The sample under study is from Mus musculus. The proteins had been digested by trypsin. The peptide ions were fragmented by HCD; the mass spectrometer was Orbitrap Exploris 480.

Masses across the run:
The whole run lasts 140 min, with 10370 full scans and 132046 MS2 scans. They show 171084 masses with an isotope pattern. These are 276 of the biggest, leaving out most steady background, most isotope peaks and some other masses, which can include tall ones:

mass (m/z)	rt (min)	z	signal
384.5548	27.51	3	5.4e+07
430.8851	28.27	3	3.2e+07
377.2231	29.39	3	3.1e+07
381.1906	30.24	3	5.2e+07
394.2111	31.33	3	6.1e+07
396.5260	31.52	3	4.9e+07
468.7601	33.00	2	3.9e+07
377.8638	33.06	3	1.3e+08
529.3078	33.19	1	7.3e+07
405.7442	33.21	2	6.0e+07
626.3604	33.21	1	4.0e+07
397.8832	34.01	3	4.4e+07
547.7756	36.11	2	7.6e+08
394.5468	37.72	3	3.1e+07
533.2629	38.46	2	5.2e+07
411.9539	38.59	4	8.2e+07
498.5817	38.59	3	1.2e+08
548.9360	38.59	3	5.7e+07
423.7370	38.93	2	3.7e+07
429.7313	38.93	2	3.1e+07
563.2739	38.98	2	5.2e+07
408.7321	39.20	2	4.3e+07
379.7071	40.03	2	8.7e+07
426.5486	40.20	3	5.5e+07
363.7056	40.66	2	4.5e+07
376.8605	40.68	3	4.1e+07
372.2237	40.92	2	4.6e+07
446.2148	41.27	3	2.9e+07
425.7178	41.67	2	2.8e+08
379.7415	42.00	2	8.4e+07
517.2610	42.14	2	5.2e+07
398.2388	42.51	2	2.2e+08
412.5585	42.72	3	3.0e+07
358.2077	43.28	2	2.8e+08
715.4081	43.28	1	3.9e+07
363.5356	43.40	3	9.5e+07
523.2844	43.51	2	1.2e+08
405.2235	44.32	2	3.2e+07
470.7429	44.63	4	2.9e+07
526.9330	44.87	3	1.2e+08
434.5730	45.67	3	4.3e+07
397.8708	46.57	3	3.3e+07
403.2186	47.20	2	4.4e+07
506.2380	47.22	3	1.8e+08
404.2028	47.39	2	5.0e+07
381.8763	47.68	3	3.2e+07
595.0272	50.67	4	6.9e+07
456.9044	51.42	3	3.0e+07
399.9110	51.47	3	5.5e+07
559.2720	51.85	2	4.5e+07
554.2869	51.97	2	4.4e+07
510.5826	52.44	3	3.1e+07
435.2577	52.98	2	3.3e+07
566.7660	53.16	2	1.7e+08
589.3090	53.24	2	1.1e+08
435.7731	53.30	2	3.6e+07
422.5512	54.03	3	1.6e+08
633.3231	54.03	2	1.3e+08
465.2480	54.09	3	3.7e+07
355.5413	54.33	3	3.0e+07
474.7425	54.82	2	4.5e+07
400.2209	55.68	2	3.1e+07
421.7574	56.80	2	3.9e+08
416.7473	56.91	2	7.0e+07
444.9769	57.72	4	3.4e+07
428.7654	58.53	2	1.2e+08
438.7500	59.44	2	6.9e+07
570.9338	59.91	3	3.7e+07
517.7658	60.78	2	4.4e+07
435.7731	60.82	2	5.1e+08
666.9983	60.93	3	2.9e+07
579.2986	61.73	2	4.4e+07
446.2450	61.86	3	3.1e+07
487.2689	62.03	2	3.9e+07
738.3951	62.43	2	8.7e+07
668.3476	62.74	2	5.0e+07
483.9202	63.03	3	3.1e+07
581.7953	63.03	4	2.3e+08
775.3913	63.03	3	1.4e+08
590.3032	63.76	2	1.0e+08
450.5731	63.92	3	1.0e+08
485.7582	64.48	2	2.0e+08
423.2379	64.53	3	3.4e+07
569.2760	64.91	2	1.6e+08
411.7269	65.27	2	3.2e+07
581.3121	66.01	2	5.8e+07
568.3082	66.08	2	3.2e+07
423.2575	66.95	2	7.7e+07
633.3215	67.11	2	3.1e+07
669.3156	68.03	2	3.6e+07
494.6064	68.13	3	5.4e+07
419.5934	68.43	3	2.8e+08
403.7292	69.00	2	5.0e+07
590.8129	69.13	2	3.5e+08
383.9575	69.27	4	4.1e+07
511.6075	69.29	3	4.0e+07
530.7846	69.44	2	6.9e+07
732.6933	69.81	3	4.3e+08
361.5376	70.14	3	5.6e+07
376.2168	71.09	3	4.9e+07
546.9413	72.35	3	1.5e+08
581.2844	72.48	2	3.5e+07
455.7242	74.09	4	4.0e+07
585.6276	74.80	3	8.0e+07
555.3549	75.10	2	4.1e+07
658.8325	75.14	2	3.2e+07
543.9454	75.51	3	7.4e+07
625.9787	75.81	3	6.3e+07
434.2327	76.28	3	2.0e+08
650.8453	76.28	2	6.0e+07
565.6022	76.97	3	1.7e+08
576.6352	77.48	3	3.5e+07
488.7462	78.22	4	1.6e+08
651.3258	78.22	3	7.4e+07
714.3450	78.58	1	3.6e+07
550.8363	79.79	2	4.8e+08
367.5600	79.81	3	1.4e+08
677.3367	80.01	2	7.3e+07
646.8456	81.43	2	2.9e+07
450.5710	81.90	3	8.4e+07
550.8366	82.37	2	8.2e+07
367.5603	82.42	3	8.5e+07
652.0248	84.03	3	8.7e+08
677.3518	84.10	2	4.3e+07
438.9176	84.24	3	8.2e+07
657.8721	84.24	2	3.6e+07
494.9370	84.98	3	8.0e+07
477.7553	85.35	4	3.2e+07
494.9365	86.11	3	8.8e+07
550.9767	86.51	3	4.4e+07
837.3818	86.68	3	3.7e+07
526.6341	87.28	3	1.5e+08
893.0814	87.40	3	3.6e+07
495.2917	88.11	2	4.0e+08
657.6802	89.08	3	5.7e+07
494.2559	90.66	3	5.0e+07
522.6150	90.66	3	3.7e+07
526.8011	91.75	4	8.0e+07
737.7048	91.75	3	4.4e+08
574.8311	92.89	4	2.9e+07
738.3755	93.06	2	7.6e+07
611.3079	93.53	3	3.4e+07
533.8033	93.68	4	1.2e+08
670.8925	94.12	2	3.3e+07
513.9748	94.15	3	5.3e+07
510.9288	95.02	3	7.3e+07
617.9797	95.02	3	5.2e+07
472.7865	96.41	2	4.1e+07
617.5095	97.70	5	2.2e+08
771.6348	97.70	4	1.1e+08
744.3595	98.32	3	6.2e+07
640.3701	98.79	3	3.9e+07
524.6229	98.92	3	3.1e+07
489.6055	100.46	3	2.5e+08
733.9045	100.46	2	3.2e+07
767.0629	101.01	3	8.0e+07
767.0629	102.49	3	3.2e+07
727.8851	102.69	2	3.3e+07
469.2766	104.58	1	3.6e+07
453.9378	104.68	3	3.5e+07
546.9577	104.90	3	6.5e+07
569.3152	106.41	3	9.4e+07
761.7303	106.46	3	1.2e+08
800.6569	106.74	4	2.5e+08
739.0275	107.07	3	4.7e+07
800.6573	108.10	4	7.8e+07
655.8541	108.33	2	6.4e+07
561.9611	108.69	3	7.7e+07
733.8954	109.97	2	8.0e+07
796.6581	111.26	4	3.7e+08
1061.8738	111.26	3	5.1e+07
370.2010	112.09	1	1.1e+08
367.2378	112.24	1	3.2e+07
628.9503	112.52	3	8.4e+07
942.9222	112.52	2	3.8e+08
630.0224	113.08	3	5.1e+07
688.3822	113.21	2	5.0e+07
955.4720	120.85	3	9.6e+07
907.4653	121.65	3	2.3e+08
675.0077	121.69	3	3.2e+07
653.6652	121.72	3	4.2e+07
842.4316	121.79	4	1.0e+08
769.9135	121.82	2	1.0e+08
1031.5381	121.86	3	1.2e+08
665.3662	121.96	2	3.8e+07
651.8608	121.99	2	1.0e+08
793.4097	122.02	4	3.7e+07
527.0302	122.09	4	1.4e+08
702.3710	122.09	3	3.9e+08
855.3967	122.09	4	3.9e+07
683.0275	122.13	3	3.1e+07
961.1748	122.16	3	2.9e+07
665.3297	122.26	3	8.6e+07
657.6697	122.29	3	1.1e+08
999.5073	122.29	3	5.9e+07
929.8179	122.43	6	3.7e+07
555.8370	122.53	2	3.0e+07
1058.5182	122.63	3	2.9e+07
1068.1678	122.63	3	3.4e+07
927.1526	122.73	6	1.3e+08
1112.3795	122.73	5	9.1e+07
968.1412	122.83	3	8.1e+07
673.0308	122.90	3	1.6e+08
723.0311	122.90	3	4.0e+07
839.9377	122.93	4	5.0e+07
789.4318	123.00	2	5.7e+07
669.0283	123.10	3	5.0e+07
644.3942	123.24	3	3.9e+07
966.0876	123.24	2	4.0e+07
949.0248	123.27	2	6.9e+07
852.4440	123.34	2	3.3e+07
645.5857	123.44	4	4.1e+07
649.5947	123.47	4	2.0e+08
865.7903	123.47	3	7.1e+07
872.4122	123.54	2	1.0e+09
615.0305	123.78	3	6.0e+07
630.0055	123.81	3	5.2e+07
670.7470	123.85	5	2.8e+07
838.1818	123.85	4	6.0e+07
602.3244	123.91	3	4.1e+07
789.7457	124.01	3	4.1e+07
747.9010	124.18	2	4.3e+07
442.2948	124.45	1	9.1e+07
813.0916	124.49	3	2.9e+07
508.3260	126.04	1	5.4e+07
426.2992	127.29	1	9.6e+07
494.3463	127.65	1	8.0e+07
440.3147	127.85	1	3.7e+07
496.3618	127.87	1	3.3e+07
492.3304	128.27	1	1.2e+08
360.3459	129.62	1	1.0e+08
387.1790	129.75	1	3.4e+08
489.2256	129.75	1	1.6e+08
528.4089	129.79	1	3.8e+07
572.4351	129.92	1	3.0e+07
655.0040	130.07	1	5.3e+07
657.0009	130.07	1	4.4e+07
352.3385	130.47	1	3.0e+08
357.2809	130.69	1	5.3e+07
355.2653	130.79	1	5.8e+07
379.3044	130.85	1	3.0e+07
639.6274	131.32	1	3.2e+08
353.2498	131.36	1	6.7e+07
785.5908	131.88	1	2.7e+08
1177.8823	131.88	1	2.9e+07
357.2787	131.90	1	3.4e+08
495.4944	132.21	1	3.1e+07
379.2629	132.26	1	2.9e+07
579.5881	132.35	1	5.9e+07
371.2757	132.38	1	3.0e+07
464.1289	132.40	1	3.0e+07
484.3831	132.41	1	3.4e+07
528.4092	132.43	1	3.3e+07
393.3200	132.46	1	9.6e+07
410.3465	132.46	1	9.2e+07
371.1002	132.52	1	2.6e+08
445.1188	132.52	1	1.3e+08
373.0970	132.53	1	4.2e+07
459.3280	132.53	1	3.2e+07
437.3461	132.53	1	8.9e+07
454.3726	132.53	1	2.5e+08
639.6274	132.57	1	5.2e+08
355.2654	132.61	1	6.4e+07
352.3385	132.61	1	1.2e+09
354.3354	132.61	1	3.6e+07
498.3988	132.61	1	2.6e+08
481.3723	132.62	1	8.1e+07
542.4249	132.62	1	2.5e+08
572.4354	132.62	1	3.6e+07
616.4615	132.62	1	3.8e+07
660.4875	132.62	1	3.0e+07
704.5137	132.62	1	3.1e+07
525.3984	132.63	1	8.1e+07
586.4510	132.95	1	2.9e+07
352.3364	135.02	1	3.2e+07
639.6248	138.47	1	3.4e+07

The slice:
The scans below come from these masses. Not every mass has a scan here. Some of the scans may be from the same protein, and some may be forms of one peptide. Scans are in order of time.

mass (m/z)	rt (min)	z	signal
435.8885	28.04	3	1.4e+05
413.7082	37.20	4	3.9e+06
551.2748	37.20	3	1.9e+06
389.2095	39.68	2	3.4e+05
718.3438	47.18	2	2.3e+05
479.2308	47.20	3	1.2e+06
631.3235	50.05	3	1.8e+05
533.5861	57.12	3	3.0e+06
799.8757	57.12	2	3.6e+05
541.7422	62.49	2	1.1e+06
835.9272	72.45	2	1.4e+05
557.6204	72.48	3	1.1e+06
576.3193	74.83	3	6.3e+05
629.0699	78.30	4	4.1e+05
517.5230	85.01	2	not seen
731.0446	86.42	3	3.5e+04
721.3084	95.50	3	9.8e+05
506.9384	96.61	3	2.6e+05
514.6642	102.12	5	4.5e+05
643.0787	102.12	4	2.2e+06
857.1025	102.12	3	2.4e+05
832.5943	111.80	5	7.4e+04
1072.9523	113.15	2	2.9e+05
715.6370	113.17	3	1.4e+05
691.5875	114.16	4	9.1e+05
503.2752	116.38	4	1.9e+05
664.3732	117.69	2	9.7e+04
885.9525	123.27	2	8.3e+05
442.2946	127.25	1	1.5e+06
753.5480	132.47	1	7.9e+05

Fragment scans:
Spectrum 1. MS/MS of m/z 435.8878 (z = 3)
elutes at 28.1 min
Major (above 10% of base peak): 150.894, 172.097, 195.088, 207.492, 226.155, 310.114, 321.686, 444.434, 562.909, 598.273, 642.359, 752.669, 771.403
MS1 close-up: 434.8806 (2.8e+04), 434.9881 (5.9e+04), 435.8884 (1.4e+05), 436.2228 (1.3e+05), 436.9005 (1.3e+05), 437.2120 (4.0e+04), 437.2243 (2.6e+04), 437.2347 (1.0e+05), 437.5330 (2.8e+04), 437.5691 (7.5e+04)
What it could be:
1. GHDPKEPEQLR	85%
Source protein: Heterogeneous nuclear ribonucleoprotein A3 (Hnrnpa3, Q8BG05)
Fragment ions: b2+ = 195.088, PK internal = 226.155, b3+ = 310.114, y5++ = 321.686, y5+ = 642.359, y6+ = 771.403

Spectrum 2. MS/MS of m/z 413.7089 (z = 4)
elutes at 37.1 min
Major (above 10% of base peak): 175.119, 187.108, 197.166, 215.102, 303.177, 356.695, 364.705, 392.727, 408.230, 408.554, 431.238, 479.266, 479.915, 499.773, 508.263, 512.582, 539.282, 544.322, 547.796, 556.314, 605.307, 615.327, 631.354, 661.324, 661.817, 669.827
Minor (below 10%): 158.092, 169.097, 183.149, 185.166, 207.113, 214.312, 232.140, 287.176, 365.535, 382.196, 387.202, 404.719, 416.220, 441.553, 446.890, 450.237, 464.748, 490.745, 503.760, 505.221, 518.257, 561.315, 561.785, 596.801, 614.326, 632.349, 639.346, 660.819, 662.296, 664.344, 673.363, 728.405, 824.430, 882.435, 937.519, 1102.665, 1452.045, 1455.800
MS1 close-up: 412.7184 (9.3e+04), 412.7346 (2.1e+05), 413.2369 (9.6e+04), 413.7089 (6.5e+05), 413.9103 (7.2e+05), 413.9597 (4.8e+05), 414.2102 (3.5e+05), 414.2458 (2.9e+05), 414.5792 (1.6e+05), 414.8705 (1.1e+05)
What it could be:
1. VDVEDHRQELQAGR	99%
Source protein: Macrophage galactose N-acetyl-galactosamine specific lectin 2 (Mgl2, A9XX86)
Fragment ions: y1-NH3+ = 158.092, y1+ = 175.119, a2+ = 187.108, b2+ = 215.102, y2+ = 232.140, y3+ = 303.177, y9+++ = 365.535, y4+ = 431.238, y11+++ = 446.890, y8++ = 479.266, y12+++ = 479.915, y13+++ = 518.257, y9-NH3++ = 539.282, y5+ = 544.322, y9++ = 547.796, y10-NH3++ = 596.801, y10++ = 605.307, y11-H2O++ = 660.819, y11-NH3++ = 661.324, y11++ = 669.827, y6+ = 673.363

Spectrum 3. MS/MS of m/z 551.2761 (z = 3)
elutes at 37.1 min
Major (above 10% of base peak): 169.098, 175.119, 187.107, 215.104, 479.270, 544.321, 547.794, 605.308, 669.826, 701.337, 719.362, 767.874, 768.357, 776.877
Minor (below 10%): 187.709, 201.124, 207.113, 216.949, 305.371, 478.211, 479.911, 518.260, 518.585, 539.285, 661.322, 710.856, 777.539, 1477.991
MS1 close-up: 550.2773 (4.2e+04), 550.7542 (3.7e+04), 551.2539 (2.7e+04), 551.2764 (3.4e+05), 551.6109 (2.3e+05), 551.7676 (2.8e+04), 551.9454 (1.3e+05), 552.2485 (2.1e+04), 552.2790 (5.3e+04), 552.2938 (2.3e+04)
Same neutral mass as scan 2, in a different charge state and at about the same time. The peaks in common include scan 2's b2+, y1+, y5+, y8++, y9++, y10++, y11++ and y12+++.
What it could be:
1. VDVEDHRQELQAGR	99%
Source protein: Macrophage galactose N-acetyl-galactosamine specific lectin 2 (Mgl2, A9XX86)
Fragment ions: y1+ = 175.119, a2+ = 187.107, b2+ = 215.104, y8++ = 479.270, y12+++ = 479.911, y9-NH3++ = 539.285, y5+ = 544.321, y9++ = 547.794, y10++ = 605.308, y11-NH3++ = 661.322, y11++ = 669.826, b12++ = 710.856, y12++ = 719.362, y13-H2O++ = 767.874, y13-NH3++ = 768.357, y13++ = 776.877

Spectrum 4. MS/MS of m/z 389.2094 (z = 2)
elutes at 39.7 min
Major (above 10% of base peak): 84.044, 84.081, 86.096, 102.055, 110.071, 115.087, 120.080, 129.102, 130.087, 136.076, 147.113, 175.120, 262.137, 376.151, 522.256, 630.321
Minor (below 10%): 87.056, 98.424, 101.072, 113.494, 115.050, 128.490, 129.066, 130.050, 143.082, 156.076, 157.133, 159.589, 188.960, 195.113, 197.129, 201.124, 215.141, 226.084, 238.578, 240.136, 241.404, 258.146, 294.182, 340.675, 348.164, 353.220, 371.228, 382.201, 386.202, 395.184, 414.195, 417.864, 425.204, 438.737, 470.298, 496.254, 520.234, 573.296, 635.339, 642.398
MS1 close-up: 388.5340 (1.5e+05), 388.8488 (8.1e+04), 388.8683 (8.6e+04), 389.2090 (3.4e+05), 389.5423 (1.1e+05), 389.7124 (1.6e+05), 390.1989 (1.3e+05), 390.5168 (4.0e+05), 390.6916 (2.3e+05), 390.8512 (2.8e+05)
What it could be:
1. AAIPYDK	98%
Source protein: CD302 antigen (Cd302, Q9DCG2)
Fragment ions: K-NH3 immonium = 84.081, L/I immonium = 86.096, a2+ = 115.087, y1-H2O+ = 129.102, y1-NH3+ = 130.087, Y immonium = 136.076, b2+ = 143.082, y1+ = 147.113, y2+ = 262.137, b4+ = 353.220, PYD internal = 376.151, y3+ = 425.204, y4+ = 522.256, y5+ = 635.339

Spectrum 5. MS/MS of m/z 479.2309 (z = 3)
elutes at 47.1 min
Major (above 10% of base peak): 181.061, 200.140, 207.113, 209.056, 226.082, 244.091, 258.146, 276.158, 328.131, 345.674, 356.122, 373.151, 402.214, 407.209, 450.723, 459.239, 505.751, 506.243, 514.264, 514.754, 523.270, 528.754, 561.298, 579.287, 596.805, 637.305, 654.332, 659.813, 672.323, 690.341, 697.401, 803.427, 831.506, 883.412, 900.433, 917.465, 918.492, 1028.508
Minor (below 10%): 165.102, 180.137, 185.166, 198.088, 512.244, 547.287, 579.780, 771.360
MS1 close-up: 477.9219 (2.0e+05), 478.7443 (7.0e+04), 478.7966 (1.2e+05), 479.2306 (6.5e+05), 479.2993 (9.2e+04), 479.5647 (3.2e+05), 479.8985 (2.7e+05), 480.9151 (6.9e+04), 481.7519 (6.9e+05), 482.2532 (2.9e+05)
What it could be:
1. ENFQNLEREEK	99%
Source protein: Macrophage galactose N-acetyl-galactosamine specific lectin 2 (Mgl2, A9XX86)
Fragment ions: b2-H2O+ = 226.082, b2+ = 244.091, y2-H2O+ = 258.146, y2+ = 276.158, y5++ = 345.674, b3-H2O+ = 373.151, y6++ = 402.214, y7-NH3++ = 450.723, y7++ = 459.239, y8-H2O++ = 514.264, y8-NH3++ = 514.754, y8++ = 523.270, y4+ = 561.298, y9++ = 596.805, y5-H2O+ = 672.323, y5+ = 690.341, y6+ = 803.427, y7-NH3+ = 900.433, y7+ = 917.465, y8-NH3+ = 1028.508

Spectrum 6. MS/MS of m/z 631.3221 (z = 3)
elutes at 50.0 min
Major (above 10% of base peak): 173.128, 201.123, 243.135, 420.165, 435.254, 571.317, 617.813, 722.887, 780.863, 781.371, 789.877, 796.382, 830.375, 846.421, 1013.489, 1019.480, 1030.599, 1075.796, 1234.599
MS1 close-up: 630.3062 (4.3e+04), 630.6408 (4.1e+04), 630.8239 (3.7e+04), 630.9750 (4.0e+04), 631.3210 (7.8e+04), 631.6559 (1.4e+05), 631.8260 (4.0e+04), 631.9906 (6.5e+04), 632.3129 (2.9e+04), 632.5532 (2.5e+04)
What it could be:
1. SILENTPQSHVDHSSLK	90%
Source protein: Intersectin-2 (Itsn2, Q9Z0R6)
Fragment ions: a2+ = 173.128, b2+ = 201.123, LE internal = 243.135, y5+ = 571.317, y11++ = 617.813, y14-H2O++ = 780.863, y14-NH3++ = 781.371, y14++ = 789.877, y15++ = 846.421

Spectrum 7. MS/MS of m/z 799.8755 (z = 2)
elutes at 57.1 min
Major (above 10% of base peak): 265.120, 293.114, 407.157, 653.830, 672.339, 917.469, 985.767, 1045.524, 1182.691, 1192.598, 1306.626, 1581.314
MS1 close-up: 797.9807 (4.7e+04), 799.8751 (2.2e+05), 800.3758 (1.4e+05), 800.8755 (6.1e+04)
What it could be:
1. YENFQNLEREEK	90%
Source protein: Macrophage galactose N-acetyl-galactosamine specific lectin 2 (Mgl2, A9XX86)
Fragment ions: a2+ = 265.120, b2+ = 293.114, b3+ = 407.157, y10++ = 653.830, y5-H2O+ = 672.339, y7+ = 917.469, y8+ = 1045.524, y9+ = 1192.598

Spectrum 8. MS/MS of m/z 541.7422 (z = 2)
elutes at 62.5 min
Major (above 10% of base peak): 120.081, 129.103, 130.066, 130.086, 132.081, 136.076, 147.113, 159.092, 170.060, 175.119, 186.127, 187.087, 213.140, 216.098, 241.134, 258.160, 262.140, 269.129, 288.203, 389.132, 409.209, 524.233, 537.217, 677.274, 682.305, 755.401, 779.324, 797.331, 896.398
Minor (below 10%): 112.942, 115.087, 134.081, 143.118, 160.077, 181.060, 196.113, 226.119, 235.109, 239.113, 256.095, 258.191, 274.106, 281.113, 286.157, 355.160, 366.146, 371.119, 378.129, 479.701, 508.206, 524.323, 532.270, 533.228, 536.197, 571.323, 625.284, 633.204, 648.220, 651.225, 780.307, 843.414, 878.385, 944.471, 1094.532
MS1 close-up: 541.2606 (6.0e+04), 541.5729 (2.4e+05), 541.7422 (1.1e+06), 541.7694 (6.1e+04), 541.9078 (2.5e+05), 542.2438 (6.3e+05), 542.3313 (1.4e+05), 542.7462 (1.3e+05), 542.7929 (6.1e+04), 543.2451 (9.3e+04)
What it could be:
1. WVDGTDFDK	99%
Source protein: Macrophage galactose N-acetyl-galactosamine specific lectin 2 (Mgl2, A9XX86)
Fragment ions: F immonium = 120.081, y1-H2O+ = 129.103, y1-NH3+ = 130.086, y1+ = 147.113, W immonium = 159.092, DGT-H2O internal = 256.095, a2+ = 258.160, y2+ = 262.140, DGT internal = 274.106, b2+ = 286.157, DFD internal = 378.129, DGTD internal = 389.132, y3+ = 409.209, y4+ = 524.233, p-NH3++ = 533.228, y5+ = 625.284, y6+ = 682.305, y7-H2O+ = 779.324, y7-NH3+ = 780.307, y7+ = 797.331, y8-H2O+ = 878.385, y8+ = 896.398

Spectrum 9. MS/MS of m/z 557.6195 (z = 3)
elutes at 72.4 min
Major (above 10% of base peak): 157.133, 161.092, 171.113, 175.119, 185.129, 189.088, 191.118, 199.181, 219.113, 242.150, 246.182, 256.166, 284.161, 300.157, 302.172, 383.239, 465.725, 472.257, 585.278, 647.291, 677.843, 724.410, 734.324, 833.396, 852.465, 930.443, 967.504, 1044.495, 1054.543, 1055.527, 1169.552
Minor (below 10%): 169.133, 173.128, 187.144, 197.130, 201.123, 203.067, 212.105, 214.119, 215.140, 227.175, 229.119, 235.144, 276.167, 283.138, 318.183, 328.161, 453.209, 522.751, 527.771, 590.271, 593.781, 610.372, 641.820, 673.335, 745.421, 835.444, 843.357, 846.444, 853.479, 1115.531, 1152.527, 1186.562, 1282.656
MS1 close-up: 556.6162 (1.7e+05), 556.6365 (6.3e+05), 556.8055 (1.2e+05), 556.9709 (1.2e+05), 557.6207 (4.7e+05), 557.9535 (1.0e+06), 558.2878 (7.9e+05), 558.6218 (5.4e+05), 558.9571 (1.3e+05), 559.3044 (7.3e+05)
What it could be:
1. FAVALDSDQNNIHVK	99%
Source protein: Transcription elongation factor SPT5 (Supt5h, O55201)
Fragment ions: a2+ = 191.118, b2+ = 219.113, AVA internal = 242.150, y2+ = 246.182, ALD internal = 300.157, b3+ = 318.183, y3+ = 383.239, y9++ = 527.771, y10++ = 585.278, y5+ = 610.372, y11++ = 641.820, y6+ = 724.410, y7-NH3+ = 835.444, y7+ = 852.465, y8+ = 967.504, y9+ = 1054.543, y10-NH3+ = 1152.527, y10+ = 1169.552, y11+ = 1282.656

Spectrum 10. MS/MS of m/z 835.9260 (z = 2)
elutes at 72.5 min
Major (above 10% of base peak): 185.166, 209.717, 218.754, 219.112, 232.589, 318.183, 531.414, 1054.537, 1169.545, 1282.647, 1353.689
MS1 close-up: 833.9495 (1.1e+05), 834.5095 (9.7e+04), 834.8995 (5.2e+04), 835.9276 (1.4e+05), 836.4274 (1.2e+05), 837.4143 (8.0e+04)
Same neutral mass as scan 9, at another charge and at about the same time. The peaks in common include that scan's b2+, b3+, y9+, y10+ and y11+.
What it could be:
1. FAVALDSDQNNIHVK	90%
Source protein: Transcription elongation factor SPT5 (Supt5h, O55201)
Fragment ions: b2+ = 219.112, b3+ = 318.183, y9+ = 1054.537, y10+ = 1169.545, y11+ = 1282.647, y12+ = 1353.689

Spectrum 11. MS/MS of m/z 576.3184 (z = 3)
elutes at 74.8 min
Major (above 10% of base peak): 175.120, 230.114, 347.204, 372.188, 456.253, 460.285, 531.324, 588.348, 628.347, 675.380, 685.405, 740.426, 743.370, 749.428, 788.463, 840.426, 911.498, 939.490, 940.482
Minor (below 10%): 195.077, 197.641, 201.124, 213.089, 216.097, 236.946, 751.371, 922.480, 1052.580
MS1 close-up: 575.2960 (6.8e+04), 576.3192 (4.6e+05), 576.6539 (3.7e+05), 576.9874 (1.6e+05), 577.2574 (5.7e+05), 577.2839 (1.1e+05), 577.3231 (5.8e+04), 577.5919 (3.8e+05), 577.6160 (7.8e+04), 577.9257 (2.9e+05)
What it could be:
1. TQELRDPVLSGAIATR	99%
Source protein: Choline/ethanolamine kinase (Chkb, O55229)
Fragment ions: y1+ = 175.120, LS internal = 201.124, b2-NH3+ = 213.089, SGA internal = 216.097, b2+ = 230.114, y3+ = 347.204, b6++ = 372.188, y4+ = 460.285, y5+ = 531.324, y6+ = 588.348, b5+ = 628.347, y7+ = 675.380, y14-H2O++ = 740.426, b6+ = 743.370, y14++ = 749.428, y8+ = 788.463, b7+ = 840.426, a8+ = 911.498, b8+ = 939.490, b9+ = 1052.580

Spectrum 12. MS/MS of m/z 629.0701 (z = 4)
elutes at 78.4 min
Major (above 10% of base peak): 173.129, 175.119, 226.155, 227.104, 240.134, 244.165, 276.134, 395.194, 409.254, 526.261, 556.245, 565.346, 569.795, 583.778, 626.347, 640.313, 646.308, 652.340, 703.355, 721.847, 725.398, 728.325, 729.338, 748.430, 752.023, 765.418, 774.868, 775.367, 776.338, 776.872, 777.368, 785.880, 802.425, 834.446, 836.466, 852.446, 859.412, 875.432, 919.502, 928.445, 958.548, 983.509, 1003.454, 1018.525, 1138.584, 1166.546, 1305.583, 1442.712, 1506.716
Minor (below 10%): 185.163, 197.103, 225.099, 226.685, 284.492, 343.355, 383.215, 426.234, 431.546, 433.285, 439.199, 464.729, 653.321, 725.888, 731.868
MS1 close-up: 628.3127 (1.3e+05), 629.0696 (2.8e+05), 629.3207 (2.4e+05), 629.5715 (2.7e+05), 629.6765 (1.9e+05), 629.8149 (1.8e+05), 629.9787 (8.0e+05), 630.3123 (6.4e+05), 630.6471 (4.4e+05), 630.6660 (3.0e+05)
What it could be:
1. EKPAPELSLSSQDLESVSKEDPK	90%
Source protein: DNA fragmentation factor subunit alpha (Dffa, O54786)
Fragment ions: y2-H2O+ = 226.155, b2-H2O+ = 240.134, y2+ = 244.165, b7++ = 383.215, PAPE internal = 395.194, b4+ = 426.234, b6+ = 652.340, y6+ = 703.355, b7+ = 765.418, y14++ = 774.868, y14++ isotope = 775.367, y7+ = 802.425, b8-H2O+ = 834.446, b8+ = 852.446, y9+ = 1018.525
Further peaks fit a co-eluting peptide: VISHPTLPISITAHEDR (3+, m/z 629.34): y1+ = 175.119, y4+ = 556.245, b7+ = 748.430, y8+ = 928.445, y10+ = 1138.584

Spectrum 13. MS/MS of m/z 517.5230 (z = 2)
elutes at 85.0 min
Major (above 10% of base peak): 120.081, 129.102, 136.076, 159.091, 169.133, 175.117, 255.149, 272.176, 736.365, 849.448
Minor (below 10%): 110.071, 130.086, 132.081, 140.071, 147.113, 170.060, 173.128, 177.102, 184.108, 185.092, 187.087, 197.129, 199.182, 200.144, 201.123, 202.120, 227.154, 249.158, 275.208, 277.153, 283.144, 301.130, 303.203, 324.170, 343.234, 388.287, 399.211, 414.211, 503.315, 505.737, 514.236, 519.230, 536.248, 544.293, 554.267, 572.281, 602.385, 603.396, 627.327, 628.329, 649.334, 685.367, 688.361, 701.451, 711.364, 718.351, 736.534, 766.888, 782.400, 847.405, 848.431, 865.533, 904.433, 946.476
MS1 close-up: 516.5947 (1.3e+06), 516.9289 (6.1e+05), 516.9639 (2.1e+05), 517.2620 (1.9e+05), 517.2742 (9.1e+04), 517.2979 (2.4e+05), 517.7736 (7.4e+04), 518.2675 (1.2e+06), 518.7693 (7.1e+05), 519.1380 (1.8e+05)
What it could be: no peptide assigned
Some peaks fit a peptide that may have been co-isolated: YHISALYVVDLKK (3+, m/z 516.96): y1+ = 147.113, y2+ = 275.208, b2+ = 301.130, b3+ = 414.211, y4+ = 503.315, b5+ = 572.281, y5+ = 602.385, b6+ = 685.367, y6+ = 701.451, b7+ = 848.431

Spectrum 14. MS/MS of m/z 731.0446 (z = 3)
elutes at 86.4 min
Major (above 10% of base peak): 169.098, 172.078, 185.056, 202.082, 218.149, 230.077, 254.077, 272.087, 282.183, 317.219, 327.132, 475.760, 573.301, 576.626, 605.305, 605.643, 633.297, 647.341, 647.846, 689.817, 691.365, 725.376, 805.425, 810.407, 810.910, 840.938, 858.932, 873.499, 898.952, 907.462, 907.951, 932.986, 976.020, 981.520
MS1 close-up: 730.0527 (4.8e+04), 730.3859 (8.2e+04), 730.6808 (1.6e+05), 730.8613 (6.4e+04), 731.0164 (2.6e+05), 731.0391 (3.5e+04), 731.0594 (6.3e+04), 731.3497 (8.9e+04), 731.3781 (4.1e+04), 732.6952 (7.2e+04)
What it could be:
1. DNPAIADIYTEHAHQVVVAK	85%
Source protein: WD repeat-containing protein 1 (Wdr1, O88342)
Fragment ions: a2+ = 202.082, y2+ = 218.149, b2+ = 230.077, PAI internal = 282.183, y3+ = 317.219, b3+ = 327.132, y12++ = 691.365, p-NH3+++ = 725.376, y14++ = 805.425, b8+ = 810.407, y15++ = 840.938, y17++ = 932.986, y18++ = 981.520

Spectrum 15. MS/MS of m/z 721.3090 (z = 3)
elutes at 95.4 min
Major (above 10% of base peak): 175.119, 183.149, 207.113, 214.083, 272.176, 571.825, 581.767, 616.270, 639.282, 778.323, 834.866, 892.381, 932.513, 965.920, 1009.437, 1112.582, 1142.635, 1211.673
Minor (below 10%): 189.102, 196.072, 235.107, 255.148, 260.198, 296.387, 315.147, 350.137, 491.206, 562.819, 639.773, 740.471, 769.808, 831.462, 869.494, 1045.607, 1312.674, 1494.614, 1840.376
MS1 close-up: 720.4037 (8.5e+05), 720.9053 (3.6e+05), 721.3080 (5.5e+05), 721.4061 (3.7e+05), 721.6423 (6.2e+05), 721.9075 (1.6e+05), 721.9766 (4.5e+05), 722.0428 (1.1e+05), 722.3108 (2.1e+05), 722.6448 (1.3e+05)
What it could be:
1. GSSFDLDYDFQRDYYDR	99%
Source protein: Isoform C1 of Heterogeneous nuclear ribonucleoproteins C1/C2 (Hnrnpc, Q9Z204-2)
Fragment ions: y1+ = 175.119, SF-CO internal = 207.113, b3-H2O+ = 214.083, SF internal = 235.107, SFD internal = 350.137, y8++ = 581.767, y4+ = 616.270, y9++ = 639.282, y11-NH3++ = 769.808, y11++ = 778.323, y12++ = 834.866, y13++ = 892.381, y14++ = 965.920, y15++ = 1009.437

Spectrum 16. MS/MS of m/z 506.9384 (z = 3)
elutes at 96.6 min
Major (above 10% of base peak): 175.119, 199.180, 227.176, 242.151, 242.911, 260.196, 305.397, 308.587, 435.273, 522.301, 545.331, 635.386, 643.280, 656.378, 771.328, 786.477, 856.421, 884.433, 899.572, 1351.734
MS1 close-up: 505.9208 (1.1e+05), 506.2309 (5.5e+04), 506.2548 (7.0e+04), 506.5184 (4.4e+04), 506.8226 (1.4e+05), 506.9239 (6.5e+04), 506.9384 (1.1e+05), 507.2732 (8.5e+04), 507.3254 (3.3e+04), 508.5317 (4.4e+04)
What it could be:
1. NNREEQIISLFR	99%
Source protein: Endoribonuclease LACTB2 (Lactb2, Q99KR3)
Fragment ions: y1+ = 175.119, II-CO internal = 199.180, II internal = 227.176, QI internal = 242.151, y3+ = 435.273, y4+ = 522.301, y5+ = 635.386, b5+ = 643.280, b6+ = 771.328, b7+ = 884.433

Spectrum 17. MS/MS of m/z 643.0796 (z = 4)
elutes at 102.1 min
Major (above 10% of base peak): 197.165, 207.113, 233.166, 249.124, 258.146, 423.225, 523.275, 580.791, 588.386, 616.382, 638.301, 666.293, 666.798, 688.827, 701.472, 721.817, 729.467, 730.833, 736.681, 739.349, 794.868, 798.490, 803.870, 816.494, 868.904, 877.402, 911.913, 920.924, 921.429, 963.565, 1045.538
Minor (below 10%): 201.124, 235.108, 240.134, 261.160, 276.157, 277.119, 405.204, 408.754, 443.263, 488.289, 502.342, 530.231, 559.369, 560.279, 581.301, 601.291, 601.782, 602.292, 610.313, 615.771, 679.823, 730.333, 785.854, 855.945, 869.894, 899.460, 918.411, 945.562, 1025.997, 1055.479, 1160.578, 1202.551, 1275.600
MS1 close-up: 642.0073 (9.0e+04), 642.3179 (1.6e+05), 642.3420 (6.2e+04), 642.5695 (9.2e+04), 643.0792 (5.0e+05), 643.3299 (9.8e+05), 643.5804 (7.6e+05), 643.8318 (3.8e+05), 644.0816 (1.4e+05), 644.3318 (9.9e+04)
What it could be:
1. KLFIGGLSFETTDDSLREHFEK	99%
Source protein: Heterogeneous nuclear ribonucleoprotein A3 (Hnrnpa3, Q8BG05)
Fragment ions: LS internal = 201.124, SF-CO internal = 207.113, LF-CO internal = 233.166, SF internal = 235.108, FE-CO internal = 249.124, y2-H2O+ = 258.146, LF internal = 261.160, y2+ = 276.157, FE internal = 277.119, b8++ = 408.754, y3+ = 423.225, b4+ = 502.342, y8++ = 523.275, b5+ = 559.369, y4+ = 560.279, y9++ = 580.791, a6+ = 588.386, b6+ = 616.382, y10++ = 638.301, y11-H2O++ = 679.823, y11++ = 688.827, a7+ = 701.472, b7+ = 729.467, y12-H2O++ = 730.333, y12-NH3++ = 730.833, y12++ = 739.349, y13-H2O++ = 794.868, b8-H2O+ = 798.490, y13++ = 803.870, b8+ = 816.494, y14-NH3++ = 868.904, y14++ = 877.402, y15-H2O++ = 911.913, y15++ = 920.924, y15++ isotope = 921.429, b9-H2O+ = 945.562, b9+ = 963.565, y8+ = 1045.538, y9+ = 1160.578, y10+ = 1275.600

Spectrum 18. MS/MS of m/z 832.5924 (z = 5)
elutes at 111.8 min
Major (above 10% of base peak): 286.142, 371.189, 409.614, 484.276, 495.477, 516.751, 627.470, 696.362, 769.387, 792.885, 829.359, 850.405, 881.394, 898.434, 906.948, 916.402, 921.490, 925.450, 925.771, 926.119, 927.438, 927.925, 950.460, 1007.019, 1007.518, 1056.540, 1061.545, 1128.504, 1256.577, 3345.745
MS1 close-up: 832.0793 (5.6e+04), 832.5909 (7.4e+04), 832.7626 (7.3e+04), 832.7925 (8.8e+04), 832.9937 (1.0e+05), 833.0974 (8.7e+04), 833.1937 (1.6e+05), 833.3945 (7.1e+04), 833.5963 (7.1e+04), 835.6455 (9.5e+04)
What it could be:
1. GDGRQEWSPWSVPQTGHSTLVPHEWTTGFEGYSLSSR	60%
Source protein: Cytokine receptor-like factor 3 (Crlf3, Q9Z2L7), if the peptide is right
Fragment ions: y7+ = 769.387, b7+ = 829.359, y23+++ = 850.405, y8-NH3+ = 881.394, y8+ = 898.434, b8+ = 916.402, y25+++ = 925.450, y16++ = 927.438

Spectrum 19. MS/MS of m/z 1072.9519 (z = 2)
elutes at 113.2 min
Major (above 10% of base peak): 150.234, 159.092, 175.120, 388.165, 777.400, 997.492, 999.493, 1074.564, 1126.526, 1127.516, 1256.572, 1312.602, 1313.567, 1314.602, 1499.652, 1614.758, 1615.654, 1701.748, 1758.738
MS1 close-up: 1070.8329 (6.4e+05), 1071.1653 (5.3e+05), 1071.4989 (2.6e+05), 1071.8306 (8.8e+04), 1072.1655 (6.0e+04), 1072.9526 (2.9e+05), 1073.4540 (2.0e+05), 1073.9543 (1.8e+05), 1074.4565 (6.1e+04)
What it could be:
1. NSWGSDWGEEGYYYLYR	90%
Source protein: Cathepsin F (Ctsf, Q9R013)
Fragment ions: W immonium = 159.092, y1+ = 175.120, b3+ = 388.165, y5+ = 777.400, y7+ = 997.492, y8+ = 1126.526, y10+ = 1312.602

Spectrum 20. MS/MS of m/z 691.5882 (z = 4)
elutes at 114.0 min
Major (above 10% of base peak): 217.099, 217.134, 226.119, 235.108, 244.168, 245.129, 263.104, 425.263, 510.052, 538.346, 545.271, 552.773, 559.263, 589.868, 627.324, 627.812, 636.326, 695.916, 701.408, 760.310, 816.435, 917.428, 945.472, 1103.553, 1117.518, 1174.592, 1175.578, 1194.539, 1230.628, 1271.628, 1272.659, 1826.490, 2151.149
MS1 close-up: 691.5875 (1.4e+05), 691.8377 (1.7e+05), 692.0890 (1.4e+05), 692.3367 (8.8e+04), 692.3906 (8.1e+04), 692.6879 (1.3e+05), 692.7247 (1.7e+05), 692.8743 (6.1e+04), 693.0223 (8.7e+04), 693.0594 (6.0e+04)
What it could be:
1. FDPFADASKGDDLLPAGTEDYIHIR	90%
Source protein: Eukaryotic translation initiation factor 1 (Eif1, P48024)
Fragment ions: PF-CO internal = 217.134, PAG internal = 226.119, a2+ = 235.108, PF internal = 245.129, b2+ = 263.104, y3+ = 425.263, y4+ = 538.346, y11-H2O++ = 627.324, y11-NH3++ = 627.812, y11++ = 636.326, y5+ = 701.408, y6+ = 816.435, y7+ = 945.472, y9+ = 1103.553, y10+ = 1174.592, y11+ = 1271.628

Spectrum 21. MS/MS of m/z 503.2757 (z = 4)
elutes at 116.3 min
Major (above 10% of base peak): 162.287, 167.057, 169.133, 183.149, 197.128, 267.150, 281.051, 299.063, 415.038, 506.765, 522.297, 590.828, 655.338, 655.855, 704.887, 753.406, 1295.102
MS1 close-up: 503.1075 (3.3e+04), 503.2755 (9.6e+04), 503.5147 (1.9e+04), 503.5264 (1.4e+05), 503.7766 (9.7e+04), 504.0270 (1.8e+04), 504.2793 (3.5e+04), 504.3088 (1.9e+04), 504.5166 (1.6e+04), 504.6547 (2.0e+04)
What it could be:
1. FFPIPVEHLEEEIRVR	90%
Source protein: Receptor-type tyrosine-protein phosphatase epsilon (Ptpre, P49446)
Fragment ions: PV-CO internal = 169.133, PV internal = 197.128, a2+ = 267.150, y8++ = 522.297, y9++ = 590.828, y10++ = 655.338, y11++ = 704.887, y12++ = 753.406

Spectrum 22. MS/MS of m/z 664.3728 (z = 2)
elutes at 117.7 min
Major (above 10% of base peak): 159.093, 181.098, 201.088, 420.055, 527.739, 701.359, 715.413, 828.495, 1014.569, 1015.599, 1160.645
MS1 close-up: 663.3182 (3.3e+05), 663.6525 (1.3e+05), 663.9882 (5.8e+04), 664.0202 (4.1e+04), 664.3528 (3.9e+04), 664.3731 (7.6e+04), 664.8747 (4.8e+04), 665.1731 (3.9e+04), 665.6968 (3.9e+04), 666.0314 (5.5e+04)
What it could be:
1. AELWLDGALLAR	90%
Source protein: RAS protein activator like-3 (Rasal3, Q8C2K5)
Fragment ions: W immonium = 159.093, b2+ = 201.088, y7+ = 715.413, y8+ = 828.495, y9+ = 1014.569

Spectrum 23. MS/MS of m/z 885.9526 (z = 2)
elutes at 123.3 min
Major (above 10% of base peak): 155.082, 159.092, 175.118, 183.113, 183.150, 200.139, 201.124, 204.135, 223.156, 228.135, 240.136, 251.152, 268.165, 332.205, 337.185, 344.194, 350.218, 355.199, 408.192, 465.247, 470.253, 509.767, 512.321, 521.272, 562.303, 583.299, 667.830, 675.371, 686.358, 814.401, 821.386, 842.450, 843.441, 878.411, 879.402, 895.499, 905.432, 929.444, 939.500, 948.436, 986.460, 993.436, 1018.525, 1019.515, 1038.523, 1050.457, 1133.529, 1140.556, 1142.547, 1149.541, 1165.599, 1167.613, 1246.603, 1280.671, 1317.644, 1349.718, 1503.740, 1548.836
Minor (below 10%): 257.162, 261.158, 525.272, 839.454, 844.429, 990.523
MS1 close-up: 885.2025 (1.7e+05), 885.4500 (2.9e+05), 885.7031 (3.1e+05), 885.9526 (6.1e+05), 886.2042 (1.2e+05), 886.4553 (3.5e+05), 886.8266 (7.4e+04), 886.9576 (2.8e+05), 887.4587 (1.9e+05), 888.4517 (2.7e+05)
What it could be:
1. GPISVAINAFGMQFYR	99%
Source protein: Cathepsin F (Ctsf, Q9R013)
Fragment ions: b2+ = 155.082, y1+ = 175.118, b3+ = 268.165, b4-H2O+ = 337.185, b4+ = 355.199, y7+ = 948.436, y9+ = 1133.529, y10+ = 1246.603, y11+ = 1317.644, y13+ = 1503.740

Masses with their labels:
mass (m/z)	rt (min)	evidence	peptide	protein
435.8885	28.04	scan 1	GHDPKEPEQLR	Hnrnpa3
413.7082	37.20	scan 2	VDVEDHRQELQAGR	Mgl2
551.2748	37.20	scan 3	VDVEDHRQELQAGR	Mgl2
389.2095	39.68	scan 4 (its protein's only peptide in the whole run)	AAIPYDK	Cd302 (rests on one peptide)
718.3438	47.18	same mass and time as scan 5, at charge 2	ENFQNLEREEK	Mgl2
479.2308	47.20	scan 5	ENFQNLEREEK	Mgl2
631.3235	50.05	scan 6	SILENTPQSHVDHSSLK	Itsn2
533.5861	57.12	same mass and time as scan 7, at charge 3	YENFQNLEREEK	Mgl2
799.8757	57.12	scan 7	YENFQNLEREEK	Mgl2
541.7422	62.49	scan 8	WVDGTDFDK	Mgl2
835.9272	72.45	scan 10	FAVALDSDQNNIHVK	Supt5h
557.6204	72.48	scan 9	FAVALDSDQNNIHVK	Supt5h
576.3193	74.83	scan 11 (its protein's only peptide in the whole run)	TQELRDPVLSGAIATR	Chkb (rests on one peptide)
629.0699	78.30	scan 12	EKPAPELSLSSQDLESVSKEDPK	Dffa
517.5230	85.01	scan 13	unlabelled	-
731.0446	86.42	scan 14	DNPAIADIYTEHAHQVVVAK	Wdr1
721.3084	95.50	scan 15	GSSFDLDYDFQRDYYDR	Hnrnpc
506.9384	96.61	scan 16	NNREEQIISLFR	Lactb2
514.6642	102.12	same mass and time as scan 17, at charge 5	KLFIGGLSFETTDDSLREHFEK	Hnrnpa3
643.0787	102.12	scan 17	KLFIGGLSFETTDDSLREHFEK	Hnrnpa3
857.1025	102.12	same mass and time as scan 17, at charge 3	KLFIGGLSFETTDDSLREHFEK	Hnrnpa3
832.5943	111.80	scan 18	GDGRQEWSPWSVPQTGHSTLVPHEWTTGFEGYSLSSR (uncertain)	Crlf3, if the peptide is right
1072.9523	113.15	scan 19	NSWGSDWGEEGYYYLYR	Ctsf
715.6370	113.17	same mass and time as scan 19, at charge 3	NSWGSDWGEEGYYYLYR	Ctsf
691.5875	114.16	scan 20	FDPFADASKGDDLLPAGTEDYIHIR	Eif1
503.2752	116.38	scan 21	FFPIPVEHLEEEIRVR	Ptpre
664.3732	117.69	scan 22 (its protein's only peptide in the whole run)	AELWLDGALLAR	Rasal3 (rests on one peptide)
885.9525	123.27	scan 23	GPISVAINAFGMQFYR	Ctsf
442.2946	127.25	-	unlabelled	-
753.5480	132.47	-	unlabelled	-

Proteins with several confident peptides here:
- Scans 1 and 17: 2 peptides of Heterogeneous nuclear ribonucleoprotein A3 (Hnrnpa3, Q8BG05). These scans cover residues 25-57 of its 379 residues.
- Scans 2, 3, 5, 7 and 8: 4 peptides of Macrophage galactose N-acetyl-galactosamine specific lectin 2 (Mgl2, A9XX86). These scans cover residues 5-16, 119-132 and 259-267 of its 381 residues.
- Scans 19 and 23: 2 peptides of Cathepsin F (Ctsf, Q9R013). These scans cover residues 376-391 and 429-445 of its 462 residues.